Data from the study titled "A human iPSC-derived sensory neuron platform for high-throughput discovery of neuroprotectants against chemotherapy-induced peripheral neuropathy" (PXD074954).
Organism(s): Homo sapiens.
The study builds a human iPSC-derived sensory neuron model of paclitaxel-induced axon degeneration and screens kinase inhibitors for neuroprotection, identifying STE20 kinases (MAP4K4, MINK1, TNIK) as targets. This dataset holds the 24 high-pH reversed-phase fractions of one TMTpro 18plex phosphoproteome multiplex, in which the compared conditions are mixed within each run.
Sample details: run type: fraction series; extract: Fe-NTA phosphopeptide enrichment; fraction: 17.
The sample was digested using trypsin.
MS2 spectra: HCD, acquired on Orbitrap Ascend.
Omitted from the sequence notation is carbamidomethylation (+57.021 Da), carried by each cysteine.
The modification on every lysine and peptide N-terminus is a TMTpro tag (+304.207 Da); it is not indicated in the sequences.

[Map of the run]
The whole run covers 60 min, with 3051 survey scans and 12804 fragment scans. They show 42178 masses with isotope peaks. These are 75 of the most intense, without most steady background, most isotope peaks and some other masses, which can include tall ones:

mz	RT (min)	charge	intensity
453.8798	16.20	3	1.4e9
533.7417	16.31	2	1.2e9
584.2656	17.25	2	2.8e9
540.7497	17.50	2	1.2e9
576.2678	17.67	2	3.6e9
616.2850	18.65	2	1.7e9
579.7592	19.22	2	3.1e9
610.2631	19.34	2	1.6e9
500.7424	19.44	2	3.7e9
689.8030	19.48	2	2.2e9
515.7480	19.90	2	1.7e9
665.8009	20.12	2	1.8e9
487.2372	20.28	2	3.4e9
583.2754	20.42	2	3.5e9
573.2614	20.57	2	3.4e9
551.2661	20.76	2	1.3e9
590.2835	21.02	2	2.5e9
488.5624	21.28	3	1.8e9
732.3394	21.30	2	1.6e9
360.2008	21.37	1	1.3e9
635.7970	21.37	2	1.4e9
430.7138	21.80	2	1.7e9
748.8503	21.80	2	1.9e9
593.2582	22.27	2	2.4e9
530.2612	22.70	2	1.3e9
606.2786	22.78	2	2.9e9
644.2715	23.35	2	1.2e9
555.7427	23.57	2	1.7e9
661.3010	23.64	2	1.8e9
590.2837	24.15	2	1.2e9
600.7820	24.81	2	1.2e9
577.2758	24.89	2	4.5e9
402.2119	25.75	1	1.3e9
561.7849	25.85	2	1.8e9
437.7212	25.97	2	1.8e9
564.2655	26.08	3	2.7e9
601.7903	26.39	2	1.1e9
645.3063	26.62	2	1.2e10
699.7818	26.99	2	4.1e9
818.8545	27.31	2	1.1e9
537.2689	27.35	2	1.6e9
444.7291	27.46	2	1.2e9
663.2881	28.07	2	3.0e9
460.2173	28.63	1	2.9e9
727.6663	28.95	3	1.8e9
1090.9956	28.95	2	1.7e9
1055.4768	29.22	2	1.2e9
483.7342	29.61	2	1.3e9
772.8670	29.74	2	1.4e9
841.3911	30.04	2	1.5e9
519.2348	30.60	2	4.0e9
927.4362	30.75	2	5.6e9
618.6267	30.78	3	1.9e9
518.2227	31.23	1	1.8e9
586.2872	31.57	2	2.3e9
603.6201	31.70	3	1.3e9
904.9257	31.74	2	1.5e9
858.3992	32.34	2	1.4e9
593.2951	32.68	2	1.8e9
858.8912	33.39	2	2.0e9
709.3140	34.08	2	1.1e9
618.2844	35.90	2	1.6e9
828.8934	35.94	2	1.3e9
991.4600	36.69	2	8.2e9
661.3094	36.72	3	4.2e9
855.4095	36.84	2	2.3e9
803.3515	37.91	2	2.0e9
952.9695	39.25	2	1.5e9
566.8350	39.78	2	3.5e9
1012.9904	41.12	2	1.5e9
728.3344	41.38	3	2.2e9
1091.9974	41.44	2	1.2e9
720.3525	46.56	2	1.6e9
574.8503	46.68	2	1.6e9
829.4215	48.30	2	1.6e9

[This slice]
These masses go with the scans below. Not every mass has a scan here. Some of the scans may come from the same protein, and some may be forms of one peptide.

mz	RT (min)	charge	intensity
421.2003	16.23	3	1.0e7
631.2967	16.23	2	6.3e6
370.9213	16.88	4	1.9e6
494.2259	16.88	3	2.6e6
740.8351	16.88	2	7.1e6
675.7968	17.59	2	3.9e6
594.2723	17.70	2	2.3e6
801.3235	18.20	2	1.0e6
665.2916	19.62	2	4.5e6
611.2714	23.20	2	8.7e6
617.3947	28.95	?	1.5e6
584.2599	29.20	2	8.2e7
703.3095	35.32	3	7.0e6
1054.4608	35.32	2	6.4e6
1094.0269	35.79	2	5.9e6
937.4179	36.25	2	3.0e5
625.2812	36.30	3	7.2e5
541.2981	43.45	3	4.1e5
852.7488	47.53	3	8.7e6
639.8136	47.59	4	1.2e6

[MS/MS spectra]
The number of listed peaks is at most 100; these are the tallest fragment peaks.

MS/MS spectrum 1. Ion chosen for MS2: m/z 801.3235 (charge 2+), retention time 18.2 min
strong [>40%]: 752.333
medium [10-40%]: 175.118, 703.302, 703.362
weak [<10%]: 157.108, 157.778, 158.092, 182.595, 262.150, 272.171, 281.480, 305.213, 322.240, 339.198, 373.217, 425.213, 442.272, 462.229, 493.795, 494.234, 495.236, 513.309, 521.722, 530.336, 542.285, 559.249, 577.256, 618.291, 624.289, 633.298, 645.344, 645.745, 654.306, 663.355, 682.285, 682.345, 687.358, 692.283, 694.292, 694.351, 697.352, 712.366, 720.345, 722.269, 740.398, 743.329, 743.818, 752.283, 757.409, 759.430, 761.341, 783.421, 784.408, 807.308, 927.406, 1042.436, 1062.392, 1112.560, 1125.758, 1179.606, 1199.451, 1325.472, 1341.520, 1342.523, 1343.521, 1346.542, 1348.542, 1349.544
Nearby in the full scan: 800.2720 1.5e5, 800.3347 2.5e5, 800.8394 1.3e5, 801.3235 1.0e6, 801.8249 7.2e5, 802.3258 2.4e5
Best match: HAS[+79.9663]DDDDAESR (prob. 99%)
Marked peaks:
ion	m/z
y1-H2O	157.108
y1-NH3	158.092
y1	175.118
y2	262.150
cleaved tag	305.213
b1	442.272
y4	462.229
b2	513.309
b7-H3PO4(2+)	521.722
y5-H2O	559.249
y5	577.256
y6	692.283
b4-H3PO4	697.352
precursor-H3PO4(2+)	752.333
y7	807.308
b6-H3PO4	927.406
b7-H3PO4	1042.436
y10-H3PO4	1062.392

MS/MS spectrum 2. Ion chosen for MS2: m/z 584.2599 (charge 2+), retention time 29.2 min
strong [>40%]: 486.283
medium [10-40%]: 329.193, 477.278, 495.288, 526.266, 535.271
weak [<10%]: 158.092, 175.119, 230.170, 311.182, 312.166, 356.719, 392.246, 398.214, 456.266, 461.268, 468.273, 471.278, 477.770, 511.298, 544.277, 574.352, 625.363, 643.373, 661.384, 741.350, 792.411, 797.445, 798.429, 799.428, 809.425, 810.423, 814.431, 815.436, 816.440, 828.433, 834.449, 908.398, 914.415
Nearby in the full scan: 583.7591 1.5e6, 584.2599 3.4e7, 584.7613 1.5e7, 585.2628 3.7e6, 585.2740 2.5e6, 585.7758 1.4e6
Best match: SS[+79.9663]LS[+79.9663]PGR (prob. 95%)
Marked peaks:
ion	m/z
y1-NH3	158.092
y1	175.119
y3-H2O	311.182
y3-NH3	312.166
y3	329.193
b1	392.246
y4-H3PO4	398.214
b2-H3PO4	461.268
y5-H3PO4	511.298
precursor-H3PO4(2+)	535.271
b3-H3PO4	574.352
b4-H3PO4	741.350

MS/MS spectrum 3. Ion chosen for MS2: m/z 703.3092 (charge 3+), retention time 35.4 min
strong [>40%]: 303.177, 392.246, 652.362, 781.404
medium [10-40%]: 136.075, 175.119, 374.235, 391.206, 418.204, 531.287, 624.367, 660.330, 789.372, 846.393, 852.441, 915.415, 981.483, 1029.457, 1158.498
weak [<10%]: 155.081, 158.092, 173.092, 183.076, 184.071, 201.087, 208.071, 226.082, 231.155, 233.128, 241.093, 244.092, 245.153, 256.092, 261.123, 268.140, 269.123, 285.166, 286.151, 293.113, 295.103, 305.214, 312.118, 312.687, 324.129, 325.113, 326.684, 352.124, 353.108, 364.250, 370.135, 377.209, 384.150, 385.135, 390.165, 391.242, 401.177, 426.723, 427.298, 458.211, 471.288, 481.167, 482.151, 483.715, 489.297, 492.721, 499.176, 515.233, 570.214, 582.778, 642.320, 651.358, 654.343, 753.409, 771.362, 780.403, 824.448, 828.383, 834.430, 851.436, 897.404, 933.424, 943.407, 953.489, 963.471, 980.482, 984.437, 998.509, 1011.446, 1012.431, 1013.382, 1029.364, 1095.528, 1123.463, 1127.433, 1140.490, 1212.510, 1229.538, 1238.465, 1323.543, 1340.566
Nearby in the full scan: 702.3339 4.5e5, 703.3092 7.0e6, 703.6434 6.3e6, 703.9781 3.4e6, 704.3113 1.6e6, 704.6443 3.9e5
Best match: SPYEAENS[+79.9663]GEELDQR (prob. 99%)
Marked peaks:
ion	m/z
Imm-Y	136.075
y1-NH3	158.092
int(EA-CO)	173.092
y1	175.119
int(EA-H2O)	183.076
int(EA)	201.087
int(EN-H2O)	226.082
int(PY-CO)	233.128
int(EN)	244.092
int(PY)	261.123
y2-H2O	285.166
y2-NH3	286.151
int(YE)	293.113
y2	303.177
cleaved tag	305.214
a1	364.250
int(PYE)	390.165
b1	392.246
y3-NH3	401.177
y3	418.204
y8-H3PO4(2+)	458.211
b2-H2O	471.288
b2	489.297
y9-H3PO4(2+)	515.233
y4	531.287
a3	624.367
y5-H2O	642.320
b3	652.362
y5	660.330
a4	753.409
y6-H2O	771.362
b4	781.404
y6	789.372
a5	824.448
y7-H2O	828.383
b5-H2O	834.430
y7	846.393
b5	852.441
y8-H3PO4	915.415
a6	953.489
b6-H2O	963.471
b6	981.483
y9-H3PO4	1029.457
b7	1095.528
y9	1127.433
y10-H3PO4	1158.498
y11-H3PO4	1229.538
y10-H2O	1238.465

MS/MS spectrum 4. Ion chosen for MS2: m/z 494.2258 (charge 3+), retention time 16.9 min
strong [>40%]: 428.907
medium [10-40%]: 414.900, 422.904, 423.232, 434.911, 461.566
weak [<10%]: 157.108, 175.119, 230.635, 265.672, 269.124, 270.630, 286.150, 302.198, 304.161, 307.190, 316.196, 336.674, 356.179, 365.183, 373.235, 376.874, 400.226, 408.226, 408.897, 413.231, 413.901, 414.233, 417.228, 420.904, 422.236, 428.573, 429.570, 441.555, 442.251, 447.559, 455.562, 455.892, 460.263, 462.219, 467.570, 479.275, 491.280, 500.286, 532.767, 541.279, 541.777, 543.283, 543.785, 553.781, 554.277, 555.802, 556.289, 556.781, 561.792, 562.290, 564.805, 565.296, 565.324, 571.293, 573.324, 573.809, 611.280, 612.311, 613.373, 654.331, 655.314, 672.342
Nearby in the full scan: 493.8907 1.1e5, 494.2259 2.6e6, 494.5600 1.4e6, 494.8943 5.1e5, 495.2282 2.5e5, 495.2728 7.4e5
Best match: S[+79.9663]RT[+79.9663]PDRER (prob. 99%)
Marked peaks:
ion	m/z
y1-H2O	157.108
y1	175.119
y3(2+)	230.635
b2-H3PO4(2+)	265.672
y2-H2O	286.150
y2	304.161
y5(2+)	336.674
b3-H3PO4(2+)	356.179
y3-H2O	442.251
y3	460.263
precursor-H3PO4(3+)	461.566
b5-H3PO4(2+)	462.219
b2-NH3	611.280
y5-H2O	654.331
y5-NH3	655.314
y5	672.342

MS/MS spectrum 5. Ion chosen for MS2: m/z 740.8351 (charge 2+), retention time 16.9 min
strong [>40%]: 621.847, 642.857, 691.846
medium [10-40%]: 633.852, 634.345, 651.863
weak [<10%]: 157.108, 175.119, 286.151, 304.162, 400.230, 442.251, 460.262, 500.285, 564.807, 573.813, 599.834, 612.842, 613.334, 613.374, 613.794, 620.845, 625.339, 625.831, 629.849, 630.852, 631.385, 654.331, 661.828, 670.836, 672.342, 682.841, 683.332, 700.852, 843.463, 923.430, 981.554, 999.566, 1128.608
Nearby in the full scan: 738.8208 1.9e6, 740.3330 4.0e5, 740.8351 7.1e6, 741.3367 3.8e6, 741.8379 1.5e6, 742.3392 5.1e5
The same neutral mass as scan 4, at another charge and at about the same time. Shared peaks include that scan's y1, y2, y3 and y5.
Best match: S[+79.9663]RT[+79.9663]PDRER (prob. 99%)
Marked peaks:
ion	m/z
y1-H2O	157.108
y1	175.119
y2-H2O	286.151
y2	304.162
y3-H2O	442.251
y3	460.262
y5-H2O	654.331
y5	672.342
precursor-H3PO4(2+)	691.846
b5-H3PO4	923.430

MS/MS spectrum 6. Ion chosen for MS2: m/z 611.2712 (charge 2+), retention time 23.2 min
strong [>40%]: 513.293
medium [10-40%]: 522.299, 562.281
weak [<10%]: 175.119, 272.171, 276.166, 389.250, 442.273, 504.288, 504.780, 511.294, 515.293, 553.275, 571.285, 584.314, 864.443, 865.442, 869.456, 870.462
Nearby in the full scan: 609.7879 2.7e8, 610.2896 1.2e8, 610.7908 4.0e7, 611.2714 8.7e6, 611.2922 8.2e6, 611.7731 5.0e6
Best match: HGS[+79.9663]S[+79.9663]ITR (prob. 35%) / HGS[+79.9663]S[+79.9663]LTR (prob. 35%)
Leucine and isoleucine cannot be told apart here.
Marked peaks (top candidate):
ion	m/z
y1	175.119
y2	276.166
y3	389.250
b1	442.273
precursor-H3PO4(2+)	562.281

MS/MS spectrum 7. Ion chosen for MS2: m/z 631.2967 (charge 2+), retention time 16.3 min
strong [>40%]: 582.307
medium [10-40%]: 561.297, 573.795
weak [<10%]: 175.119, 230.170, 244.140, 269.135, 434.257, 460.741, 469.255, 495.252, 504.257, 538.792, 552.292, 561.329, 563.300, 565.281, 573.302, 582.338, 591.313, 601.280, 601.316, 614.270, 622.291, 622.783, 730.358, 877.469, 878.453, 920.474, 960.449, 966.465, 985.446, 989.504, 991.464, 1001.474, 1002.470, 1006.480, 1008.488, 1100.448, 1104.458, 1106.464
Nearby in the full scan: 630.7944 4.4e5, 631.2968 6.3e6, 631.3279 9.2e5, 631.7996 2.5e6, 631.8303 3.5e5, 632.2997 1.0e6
Best match: EESGGRS[+79.9663]R (prob. 99%)
Marked peaks:
ion	m/z
y1	175.119
y2-H3PO4	244.140
b1	434.257
b6(2+)	460.741
b7-H3PO4(2+)	495.252
b2	563.300
precursor-H3PO4(2+)	582.307
y6-H3PO4	601.316
precursor-H2O(2+)	622.291
precursor-NH3(2+)	622.783
y7-H3PO4	730.358
b6	920.474
b7-H3PO4	989.504

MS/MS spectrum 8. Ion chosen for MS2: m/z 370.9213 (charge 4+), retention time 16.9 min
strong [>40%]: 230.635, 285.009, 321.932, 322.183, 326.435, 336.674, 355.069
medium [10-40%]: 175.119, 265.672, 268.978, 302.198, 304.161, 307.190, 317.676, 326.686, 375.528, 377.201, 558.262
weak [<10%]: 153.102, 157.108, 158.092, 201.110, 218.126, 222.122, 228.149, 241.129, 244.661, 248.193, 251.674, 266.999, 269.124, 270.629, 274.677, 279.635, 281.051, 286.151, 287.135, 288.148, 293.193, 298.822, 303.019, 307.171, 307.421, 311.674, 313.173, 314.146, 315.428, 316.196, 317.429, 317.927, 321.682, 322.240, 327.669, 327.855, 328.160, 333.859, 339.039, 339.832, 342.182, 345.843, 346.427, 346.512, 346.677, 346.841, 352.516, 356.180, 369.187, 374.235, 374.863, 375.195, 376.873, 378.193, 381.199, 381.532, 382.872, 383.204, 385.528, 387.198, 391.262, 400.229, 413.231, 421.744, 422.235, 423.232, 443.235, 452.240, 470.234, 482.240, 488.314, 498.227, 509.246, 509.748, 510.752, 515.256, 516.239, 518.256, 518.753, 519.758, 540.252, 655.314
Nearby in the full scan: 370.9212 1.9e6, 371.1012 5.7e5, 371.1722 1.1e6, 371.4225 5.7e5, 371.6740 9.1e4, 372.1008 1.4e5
Same neutral mass as scan 4, in a different charge state and at about the same time. The peaks in common include scan 4's y1, y2, y3(2+) and y5(2+).
Best match: S[+79.9663]RT[+79.9663]PDRER (prob. 99%)
Marked peaks:
ion	m/z
y1-H2O	157.108
y1-NH3	158.092
y1	175.119
y3-NH3(2+)	222.122
y3(2+)	230.635
b2-H3PO4(2+)	265.672
y4-NH3(2+)	279.635
y2-H2O	286.151
y2-NH3	287.135
y4(2+)	288.148
y2	304.161
y5-H2O(2+)	327.669
y5-NH3(2+)	328.160
y5(2+)	336.674
precursor-H3PO4(4+)	346.427
precursor-H3PO4(4+) isotope	346.677
b3-H3PO4(2+)	356.180
int(PDR)	369.187
y6-H3PO4(2+)	378.193
y3-NH3	443.235
int(PDRE)	498.227
y4-NH3	558.262
y5-NH3	655.314

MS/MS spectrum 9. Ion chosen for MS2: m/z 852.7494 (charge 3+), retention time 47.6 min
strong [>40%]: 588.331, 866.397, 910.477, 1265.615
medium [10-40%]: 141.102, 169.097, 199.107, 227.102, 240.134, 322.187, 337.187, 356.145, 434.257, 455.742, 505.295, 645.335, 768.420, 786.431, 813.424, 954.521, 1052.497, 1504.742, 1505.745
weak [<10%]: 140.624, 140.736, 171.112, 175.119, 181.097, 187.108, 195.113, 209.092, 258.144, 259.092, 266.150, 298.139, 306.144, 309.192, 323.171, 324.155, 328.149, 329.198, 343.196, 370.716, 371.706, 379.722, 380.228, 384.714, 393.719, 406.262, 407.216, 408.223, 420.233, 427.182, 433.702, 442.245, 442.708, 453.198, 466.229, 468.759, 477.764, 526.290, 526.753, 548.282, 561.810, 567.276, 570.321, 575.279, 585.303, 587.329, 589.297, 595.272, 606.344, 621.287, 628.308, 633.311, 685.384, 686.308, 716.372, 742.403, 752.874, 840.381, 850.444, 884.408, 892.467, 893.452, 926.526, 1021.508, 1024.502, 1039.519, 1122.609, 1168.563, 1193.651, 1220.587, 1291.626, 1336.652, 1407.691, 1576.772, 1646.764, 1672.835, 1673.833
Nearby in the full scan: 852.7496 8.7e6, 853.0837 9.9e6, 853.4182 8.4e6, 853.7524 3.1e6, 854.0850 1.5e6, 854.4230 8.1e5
Best match: EAT[+79.9663]PTPAPAAPEEPPAPPEFR (prob. 99%)
Marked peaks:
ion	m/z
int(PA-CO)	141.102
int(PA)	169.097
int(PT-CO)	171.112
y1	175.119
int(PT-H2O)	181.097
int(PP)	195.113
int(PT)	199.107
int(PE-H2O)	209.092
int(PE)	227.102
int(APA)	240.134
int(EE)	259.092
int(PAP)	266.150
int(APE)	298.139
int(EPP-H2O)	306.144
y2	322.187
y5(2+)	323.171
int(EPP)	324.155
int(PAPA)	337.187
int(PEE)	356.145
a1	406.262
y7(2+)	407.216
int(PAPAA)	408.223
int(APEE)	427.182
b1	434.257
int(PEEP)	453.198
y8(2+)	455.742
int(PAAPE)	466.229
b2	505.295
y4	548.282
b3-H3PO4	588.331
int(PPAPPE)	589.297
int(PAAPEE)	595.272
int(PEEPPA)	621.287
y5-NH3	628.308
y11(2+)	633.311
y5	645.335
b4-H3PO4	685.384
b3	686.308
y6	716.372
y14(2+)	752.874
b5-H3PO4	786.431
y7	813.424
b5-H2O	866.397
b5	884.408
y8-H2O	892.467
y8-NH3	893.452
y8	910.477
b7-H3PO4	954.521
y9-H2O	1021.508
a7	1024.502
y9	1039.519
b7	1052.497
b9-H3PO4	1122.609
y10	1168.563
b10-H3PO4	1193.651
b9	1220.587
y11	1265.615
b10	1291.626
y12	1336.652
y13	1407.691
y14	1504.742
y14 isotope	1505.745
b13	1646.764
y16	1672.835
y16 isotope	1673.833

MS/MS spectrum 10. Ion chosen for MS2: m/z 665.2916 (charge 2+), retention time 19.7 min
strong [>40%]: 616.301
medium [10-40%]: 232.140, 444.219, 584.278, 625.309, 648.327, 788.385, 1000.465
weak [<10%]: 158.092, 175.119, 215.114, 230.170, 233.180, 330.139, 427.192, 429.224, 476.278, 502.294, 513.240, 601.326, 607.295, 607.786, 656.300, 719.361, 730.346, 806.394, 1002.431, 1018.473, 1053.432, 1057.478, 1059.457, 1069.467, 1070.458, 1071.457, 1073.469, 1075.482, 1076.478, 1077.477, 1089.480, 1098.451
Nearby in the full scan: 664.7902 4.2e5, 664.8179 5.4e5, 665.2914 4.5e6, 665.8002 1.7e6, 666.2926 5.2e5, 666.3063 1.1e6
Best match: GNGDAS[+79.9663]PDGR (prob. 99%)
Marked peaks:
ion	m/z
y1-NH3	158.092
y1	175.119
y2-NH3	215.114
y2	232.140
y3-NH3	330.139
y4-NH3	427.192
y4	444.219
b2	476.278
y5-H3PO4	513.240
y6-H3PO4	584.278
precursor-H3PO4(2+)	616.301
b4	648.327
b5	719.361
b6-H3PO4	788.385
b8-H3PO4	1000.465
b9-H3PO4	1057.478

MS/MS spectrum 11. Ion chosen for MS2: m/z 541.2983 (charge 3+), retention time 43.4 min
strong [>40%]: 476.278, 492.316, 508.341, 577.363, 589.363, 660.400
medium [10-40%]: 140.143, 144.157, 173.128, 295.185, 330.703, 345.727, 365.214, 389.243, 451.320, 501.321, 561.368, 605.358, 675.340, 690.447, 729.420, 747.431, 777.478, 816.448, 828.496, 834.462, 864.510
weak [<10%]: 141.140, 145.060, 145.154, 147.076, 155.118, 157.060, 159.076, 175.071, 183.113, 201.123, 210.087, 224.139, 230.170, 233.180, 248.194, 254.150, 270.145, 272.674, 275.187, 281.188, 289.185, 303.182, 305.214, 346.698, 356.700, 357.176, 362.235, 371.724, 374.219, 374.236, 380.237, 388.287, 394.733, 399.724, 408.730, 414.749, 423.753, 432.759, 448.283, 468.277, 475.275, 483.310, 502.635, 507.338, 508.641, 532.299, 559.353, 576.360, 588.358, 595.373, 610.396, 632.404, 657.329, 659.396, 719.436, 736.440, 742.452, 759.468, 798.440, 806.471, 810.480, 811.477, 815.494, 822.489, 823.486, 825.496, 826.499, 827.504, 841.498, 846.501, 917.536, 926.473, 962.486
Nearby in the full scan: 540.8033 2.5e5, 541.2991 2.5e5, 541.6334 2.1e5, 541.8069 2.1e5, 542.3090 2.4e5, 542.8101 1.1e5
Best match: GNLASSLS[+79.9663]GK (prob. 99%)
Marked peaks:
ion	m/z
int(SS-CO)	147.076
int(SS-H2O)	157.060
int(AS)	159.076
int(SL-CO)	173.128
int(SS)	175.071
int(SL-H2O)	183.113
int(SL)	201.123
y3-H3PO4(2+)	289.185
cleaved tag	305.214
y4-H3PO4(2+)	345.727
b1	362.235
y5-H3PO4(2+)	389.243
y6-H3PO4(2+)	432.759
a2	448.283
y1	451.320
y7-H3PO4(2+)	468.277
b2	476.278
y2	508.341
precursor-H3PO4(3+)	508.641
a3	561.368
y3-H3PO4	577.363
b3	589.363
a4	632.404
y3-H2O	657.329
b4	660.400
y3	675.340
y4-H3PO4	690.447
a5	719.436
b5-H2O	729.420
b5	747.431
y5-H3PO4	777.478
a6	806.471
b6-H2O	816.448
b6	834.462
y6-H3PO4	864.510
y6	962.486

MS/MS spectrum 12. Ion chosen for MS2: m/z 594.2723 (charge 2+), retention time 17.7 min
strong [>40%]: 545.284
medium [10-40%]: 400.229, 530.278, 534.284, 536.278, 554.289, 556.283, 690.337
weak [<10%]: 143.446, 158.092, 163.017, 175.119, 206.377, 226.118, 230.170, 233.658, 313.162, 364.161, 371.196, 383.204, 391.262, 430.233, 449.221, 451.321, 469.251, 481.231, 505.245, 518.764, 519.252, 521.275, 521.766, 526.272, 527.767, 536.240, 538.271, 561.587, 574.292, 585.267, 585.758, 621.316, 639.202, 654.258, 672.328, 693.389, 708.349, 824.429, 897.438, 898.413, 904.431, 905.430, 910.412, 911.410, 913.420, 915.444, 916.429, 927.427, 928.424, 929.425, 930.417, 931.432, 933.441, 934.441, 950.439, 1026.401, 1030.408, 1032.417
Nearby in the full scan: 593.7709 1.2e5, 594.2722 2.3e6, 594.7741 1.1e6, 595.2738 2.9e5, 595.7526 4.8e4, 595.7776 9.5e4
Best match: no reliable match

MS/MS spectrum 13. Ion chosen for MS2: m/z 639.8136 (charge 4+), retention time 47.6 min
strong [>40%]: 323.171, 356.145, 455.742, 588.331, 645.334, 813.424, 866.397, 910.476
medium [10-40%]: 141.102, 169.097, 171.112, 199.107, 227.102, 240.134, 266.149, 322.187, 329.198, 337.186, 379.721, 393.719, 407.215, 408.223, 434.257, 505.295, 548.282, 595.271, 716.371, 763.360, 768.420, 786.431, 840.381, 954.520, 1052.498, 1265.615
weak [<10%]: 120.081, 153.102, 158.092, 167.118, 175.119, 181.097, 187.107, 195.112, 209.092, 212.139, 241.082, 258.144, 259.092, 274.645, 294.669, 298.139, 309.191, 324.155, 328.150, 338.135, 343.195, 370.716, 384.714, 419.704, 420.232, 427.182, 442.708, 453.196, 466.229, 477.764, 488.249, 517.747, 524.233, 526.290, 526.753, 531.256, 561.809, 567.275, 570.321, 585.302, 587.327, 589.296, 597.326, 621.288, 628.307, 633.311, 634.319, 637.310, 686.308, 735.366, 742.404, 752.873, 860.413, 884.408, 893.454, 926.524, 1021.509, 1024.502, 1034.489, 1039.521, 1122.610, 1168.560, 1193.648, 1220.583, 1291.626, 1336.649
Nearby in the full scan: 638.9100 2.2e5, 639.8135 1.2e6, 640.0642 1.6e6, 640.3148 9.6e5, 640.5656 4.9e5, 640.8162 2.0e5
The same neutral mass as scan 9, in a different charge state and at about the same time. Shared peaks include scan 9's y8, y8(2+), y9, y10, y11, y11(2+), y12 and y14(2+).
Best match: EAT[+79.9663]PTPAPAAPEEPPAPPEFR (prob. 99%)
Marked peaks:
ion	m/z
Imm-F	120.081
int(PA-CO)	141.102
y1-NH3	158.092
int(PP-CO)	167.118
int(PA)	169.097
int(PT-CO)	171.112
y1	175.119
int(PT-H2O)	181.097
int(PP)	195.112
int(PT)	199.107
int(PE-H2O)	209.092
int(PE)	227.102
int(APA)	240.134
int(EE-H2O)	241.082
int(EE)	259.092
int(PAP)	266.149
y4(2+)	274.645
int(APE)	298.139
y2	322.187
y5(2+)	323.171
int(EPP)	324.155
int(PAPA)	337.186
int(PEE-H2O)	338.135
int(PEE)	356.145
y7(2+)	407.215
int(PAPAA)	408.223
int(APEE)	427.182
b1	434.257
int(PEEP)	453.196
y8(2+)	455.742
int(PAAPE)	466.229
b2	505.295
y4-NH3	531.256
y4	548.282
b3-H3PO4	588.331
int(PPAPPE)	589.296
int(PAAPEE)	595.271
int(PEEPPA)	621.288
y5-NH3	628.307
y11(2+)	633.311
y5	645.334
b3	686.308
y6	716.371
y14(2+)	752.873
b5-H3PO4	786.431
y7	813.424
b5-H2O	866.397
b5	884.408
y8-NH3	893.454
y8	910.476
b7-H3PO4	954.520
y9-H2O	1021.509
a7	1024.502
b7-H2O	1034.489
y9	1039.521
b7	1052.498
b9-H3PO4	1122.610
y10	1168.560
b10-H3PO4	1193.648
b9	1220.583
y11	1265.615
b10	1291.626
y12	1336.649

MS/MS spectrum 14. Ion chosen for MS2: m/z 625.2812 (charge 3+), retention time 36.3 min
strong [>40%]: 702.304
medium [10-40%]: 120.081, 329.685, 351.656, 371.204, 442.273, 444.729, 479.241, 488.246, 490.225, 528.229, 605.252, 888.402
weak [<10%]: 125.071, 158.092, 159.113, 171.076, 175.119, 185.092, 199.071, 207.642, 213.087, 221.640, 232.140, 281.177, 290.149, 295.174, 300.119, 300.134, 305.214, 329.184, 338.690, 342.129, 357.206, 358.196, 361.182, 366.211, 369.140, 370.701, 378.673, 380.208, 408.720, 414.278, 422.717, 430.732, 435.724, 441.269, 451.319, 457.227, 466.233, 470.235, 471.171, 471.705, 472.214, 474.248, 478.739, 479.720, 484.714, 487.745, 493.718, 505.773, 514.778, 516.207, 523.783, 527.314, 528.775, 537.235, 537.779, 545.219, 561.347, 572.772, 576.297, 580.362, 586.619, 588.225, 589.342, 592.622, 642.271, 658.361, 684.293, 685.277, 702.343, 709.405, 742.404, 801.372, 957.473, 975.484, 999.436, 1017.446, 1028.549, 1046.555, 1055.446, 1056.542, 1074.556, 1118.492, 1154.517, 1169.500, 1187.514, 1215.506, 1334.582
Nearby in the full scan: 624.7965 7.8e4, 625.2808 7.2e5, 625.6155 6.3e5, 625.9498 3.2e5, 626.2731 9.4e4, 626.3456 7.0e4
Best match: HFS[+79.9663]TESVPDEEGR (prob. 98%)
Marked peaks:
ion	m/z
Imm-F	120.081
y1-NH3	158.092
y1	175.119
int(PD-CO)	185.092
int(PD)	213.087
b1(2+)	221.640
y2	232.140
b2(2+)	295.174
cleaved tag	305.214
b3-H3PO4(2+)	329.685
int(PDE)	342.129
y6(2+)	351.656
y3	361.182
b3(2+)	378.673
b4-H3PO4(2+)	380.208
a1	414.278
b1	442.273
b5-H3PO4(2+)	444.729
int(PDEE)	471.171
y4-H2O	472.214
b5-H2O(2+)	484.714
b6-H3PO4(2+)	488.246
y4	490.225
b5(2+)	493.718
b6-H2O(2+)	528.229
b6(2+)	537.235
b7-H3PO4(2+)	537.779
a2	561.347
y5-NH3	588.225
b2	589.342
precursor-H3PO4(3+)	592.622
y5	605.252
b3-H3PO4	658.361
y6-H2O	684.293
y6-NH3	685.277
y6	702.304
y7	801.372
y8	888.402
b6-H3PO4	975.484
y9-H2O	999.436
y9	1017.446
b6-H2O	1055.446
b7-H3PO4	1074.556
y10	1118.492
b7-H2O	1154.517
y11-H3PO4	1187.514
y12-H3PO4	1334.582

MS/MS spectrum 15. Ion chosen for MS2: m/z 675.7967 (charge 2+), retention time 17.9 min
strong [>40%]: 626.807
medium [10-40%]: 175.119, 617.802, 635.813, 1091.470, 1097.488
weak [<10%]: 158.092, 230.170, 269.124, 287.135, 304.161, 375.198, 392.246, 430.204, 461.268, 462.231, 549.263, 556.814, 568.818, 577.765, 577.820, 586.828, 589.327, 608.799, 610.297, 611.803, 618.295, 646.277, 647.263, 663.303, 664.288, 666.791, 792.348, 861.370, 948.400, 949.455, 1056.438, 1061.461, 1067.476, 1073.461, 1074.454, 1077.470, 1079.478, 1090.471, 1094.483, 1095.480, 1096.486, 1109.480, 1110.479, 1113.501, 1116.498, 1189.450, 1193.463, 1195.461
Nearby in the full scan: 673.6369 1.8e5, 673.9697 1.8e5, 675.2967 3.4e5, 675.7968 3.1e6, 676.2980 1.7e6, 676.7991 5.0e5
Best match: SS[+79.9663]ENSSAER (prob. 95%)
Marked peaks:
ion	m/z
y1-NH3	158.092
y1	175.119
y2-NH3	287.135
y2	304.161
y3	375.198
b1	392.246
b2-H3PO4	461.268
y4	462.231
y5	549.263
precursor-H3PO4(2+)	626.807
y6-NH3	646.277
y6	663.303
precursor-H2O(2+)	666.791
y7	792.348
y8-H3PO4	861.370
b7-H3PO4	949.455

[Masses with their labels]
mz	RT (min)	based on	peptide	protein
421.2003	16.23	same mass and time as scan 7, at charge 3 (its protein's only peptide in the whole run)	EESGGRS[+79.9663]R	HTT (rests on one peptide)
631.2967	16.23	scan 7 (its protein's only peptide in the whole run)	EESGGRS[+79.9663]R	HTT (rests on one peptide)
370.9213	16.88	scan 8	S[+79.9663]RT[+79.9663]PDRER	DDX23
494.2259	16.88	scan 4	S[+79.9663]RT[+79.9663]PDRER	DDX23
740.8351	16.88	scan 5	S[+79.9663]RT[+79.9663]PDRER	DDX23
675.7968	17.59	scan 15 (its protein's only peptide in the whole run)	SS[+79.9663]ENSSAER	TCF7L2 (rests on one peptide)
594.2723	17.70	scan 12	unlabelled	-
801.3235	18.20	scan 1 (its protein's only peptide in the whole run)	HAS[+79.9663]DDDDAESR	INO80D (rests on one peptide)
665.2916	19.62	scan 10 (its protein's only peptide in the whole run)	GNGDAS[+79.9663]PDGR	KLF6 (rests on one peptide)
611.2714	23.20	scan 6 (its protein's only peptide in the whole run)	HGS[+79.9663]S[+79.9663]ITR (only a guess)	SLC35A4 (or a close relative), if the peptide is right (rests on one peptide)
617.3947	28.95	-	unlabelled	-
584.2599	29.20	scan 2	SS[+79.9663]LS[+79.9663]PGR	DDX23 (or a close relative)
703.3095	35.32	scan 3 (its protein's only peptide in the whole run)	SPYEAENS[+79.9663]GEELDQR	MYNN (rests on one peptide)
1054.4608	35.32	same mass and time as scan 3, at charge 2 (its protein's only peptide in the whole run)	SPYEAENS[+79.9663]GEELDQR	MYNN (rests on one peptide)
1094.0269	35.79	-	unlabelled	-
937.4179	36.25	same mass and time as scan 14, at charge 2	HFS[+79.9663]TESVPDEEGR	MAST2
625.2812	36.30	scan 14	HFS[+79.9663]TESVPDEEGR	MAST2
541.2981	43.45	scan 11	GNLASSLS[+79.9663]GK	MAST2
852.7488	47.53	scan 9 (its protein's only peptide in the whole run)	EAT[+79.9663]PTPAPAAPEEPPAPPEFR	ZNF219 (rests on one peptide)
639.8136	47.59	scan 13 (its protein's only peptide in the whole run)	EAT[+79.9663]PTPAPAAPEEPPAPPEFR	ZNF219 (rests on one peptide)

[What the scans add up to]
- Scans 2, 4, 5 and 8: 2 peptides of Probable ATP-dependent RNA helicase DDX23 (DDX23, Q9BUQ8). These scans cover residues 23-30 and 106-112 of its 820 residues. 1 of the peptides could also come from a close relative.
- Scans 11 and 14: 2 peptides of Microtubule-associated serine/threonine-protein kinase 2 (MAST2, Q6P0Q8). These scans cover residues 101-110 and 276-288 of its 1798 residues.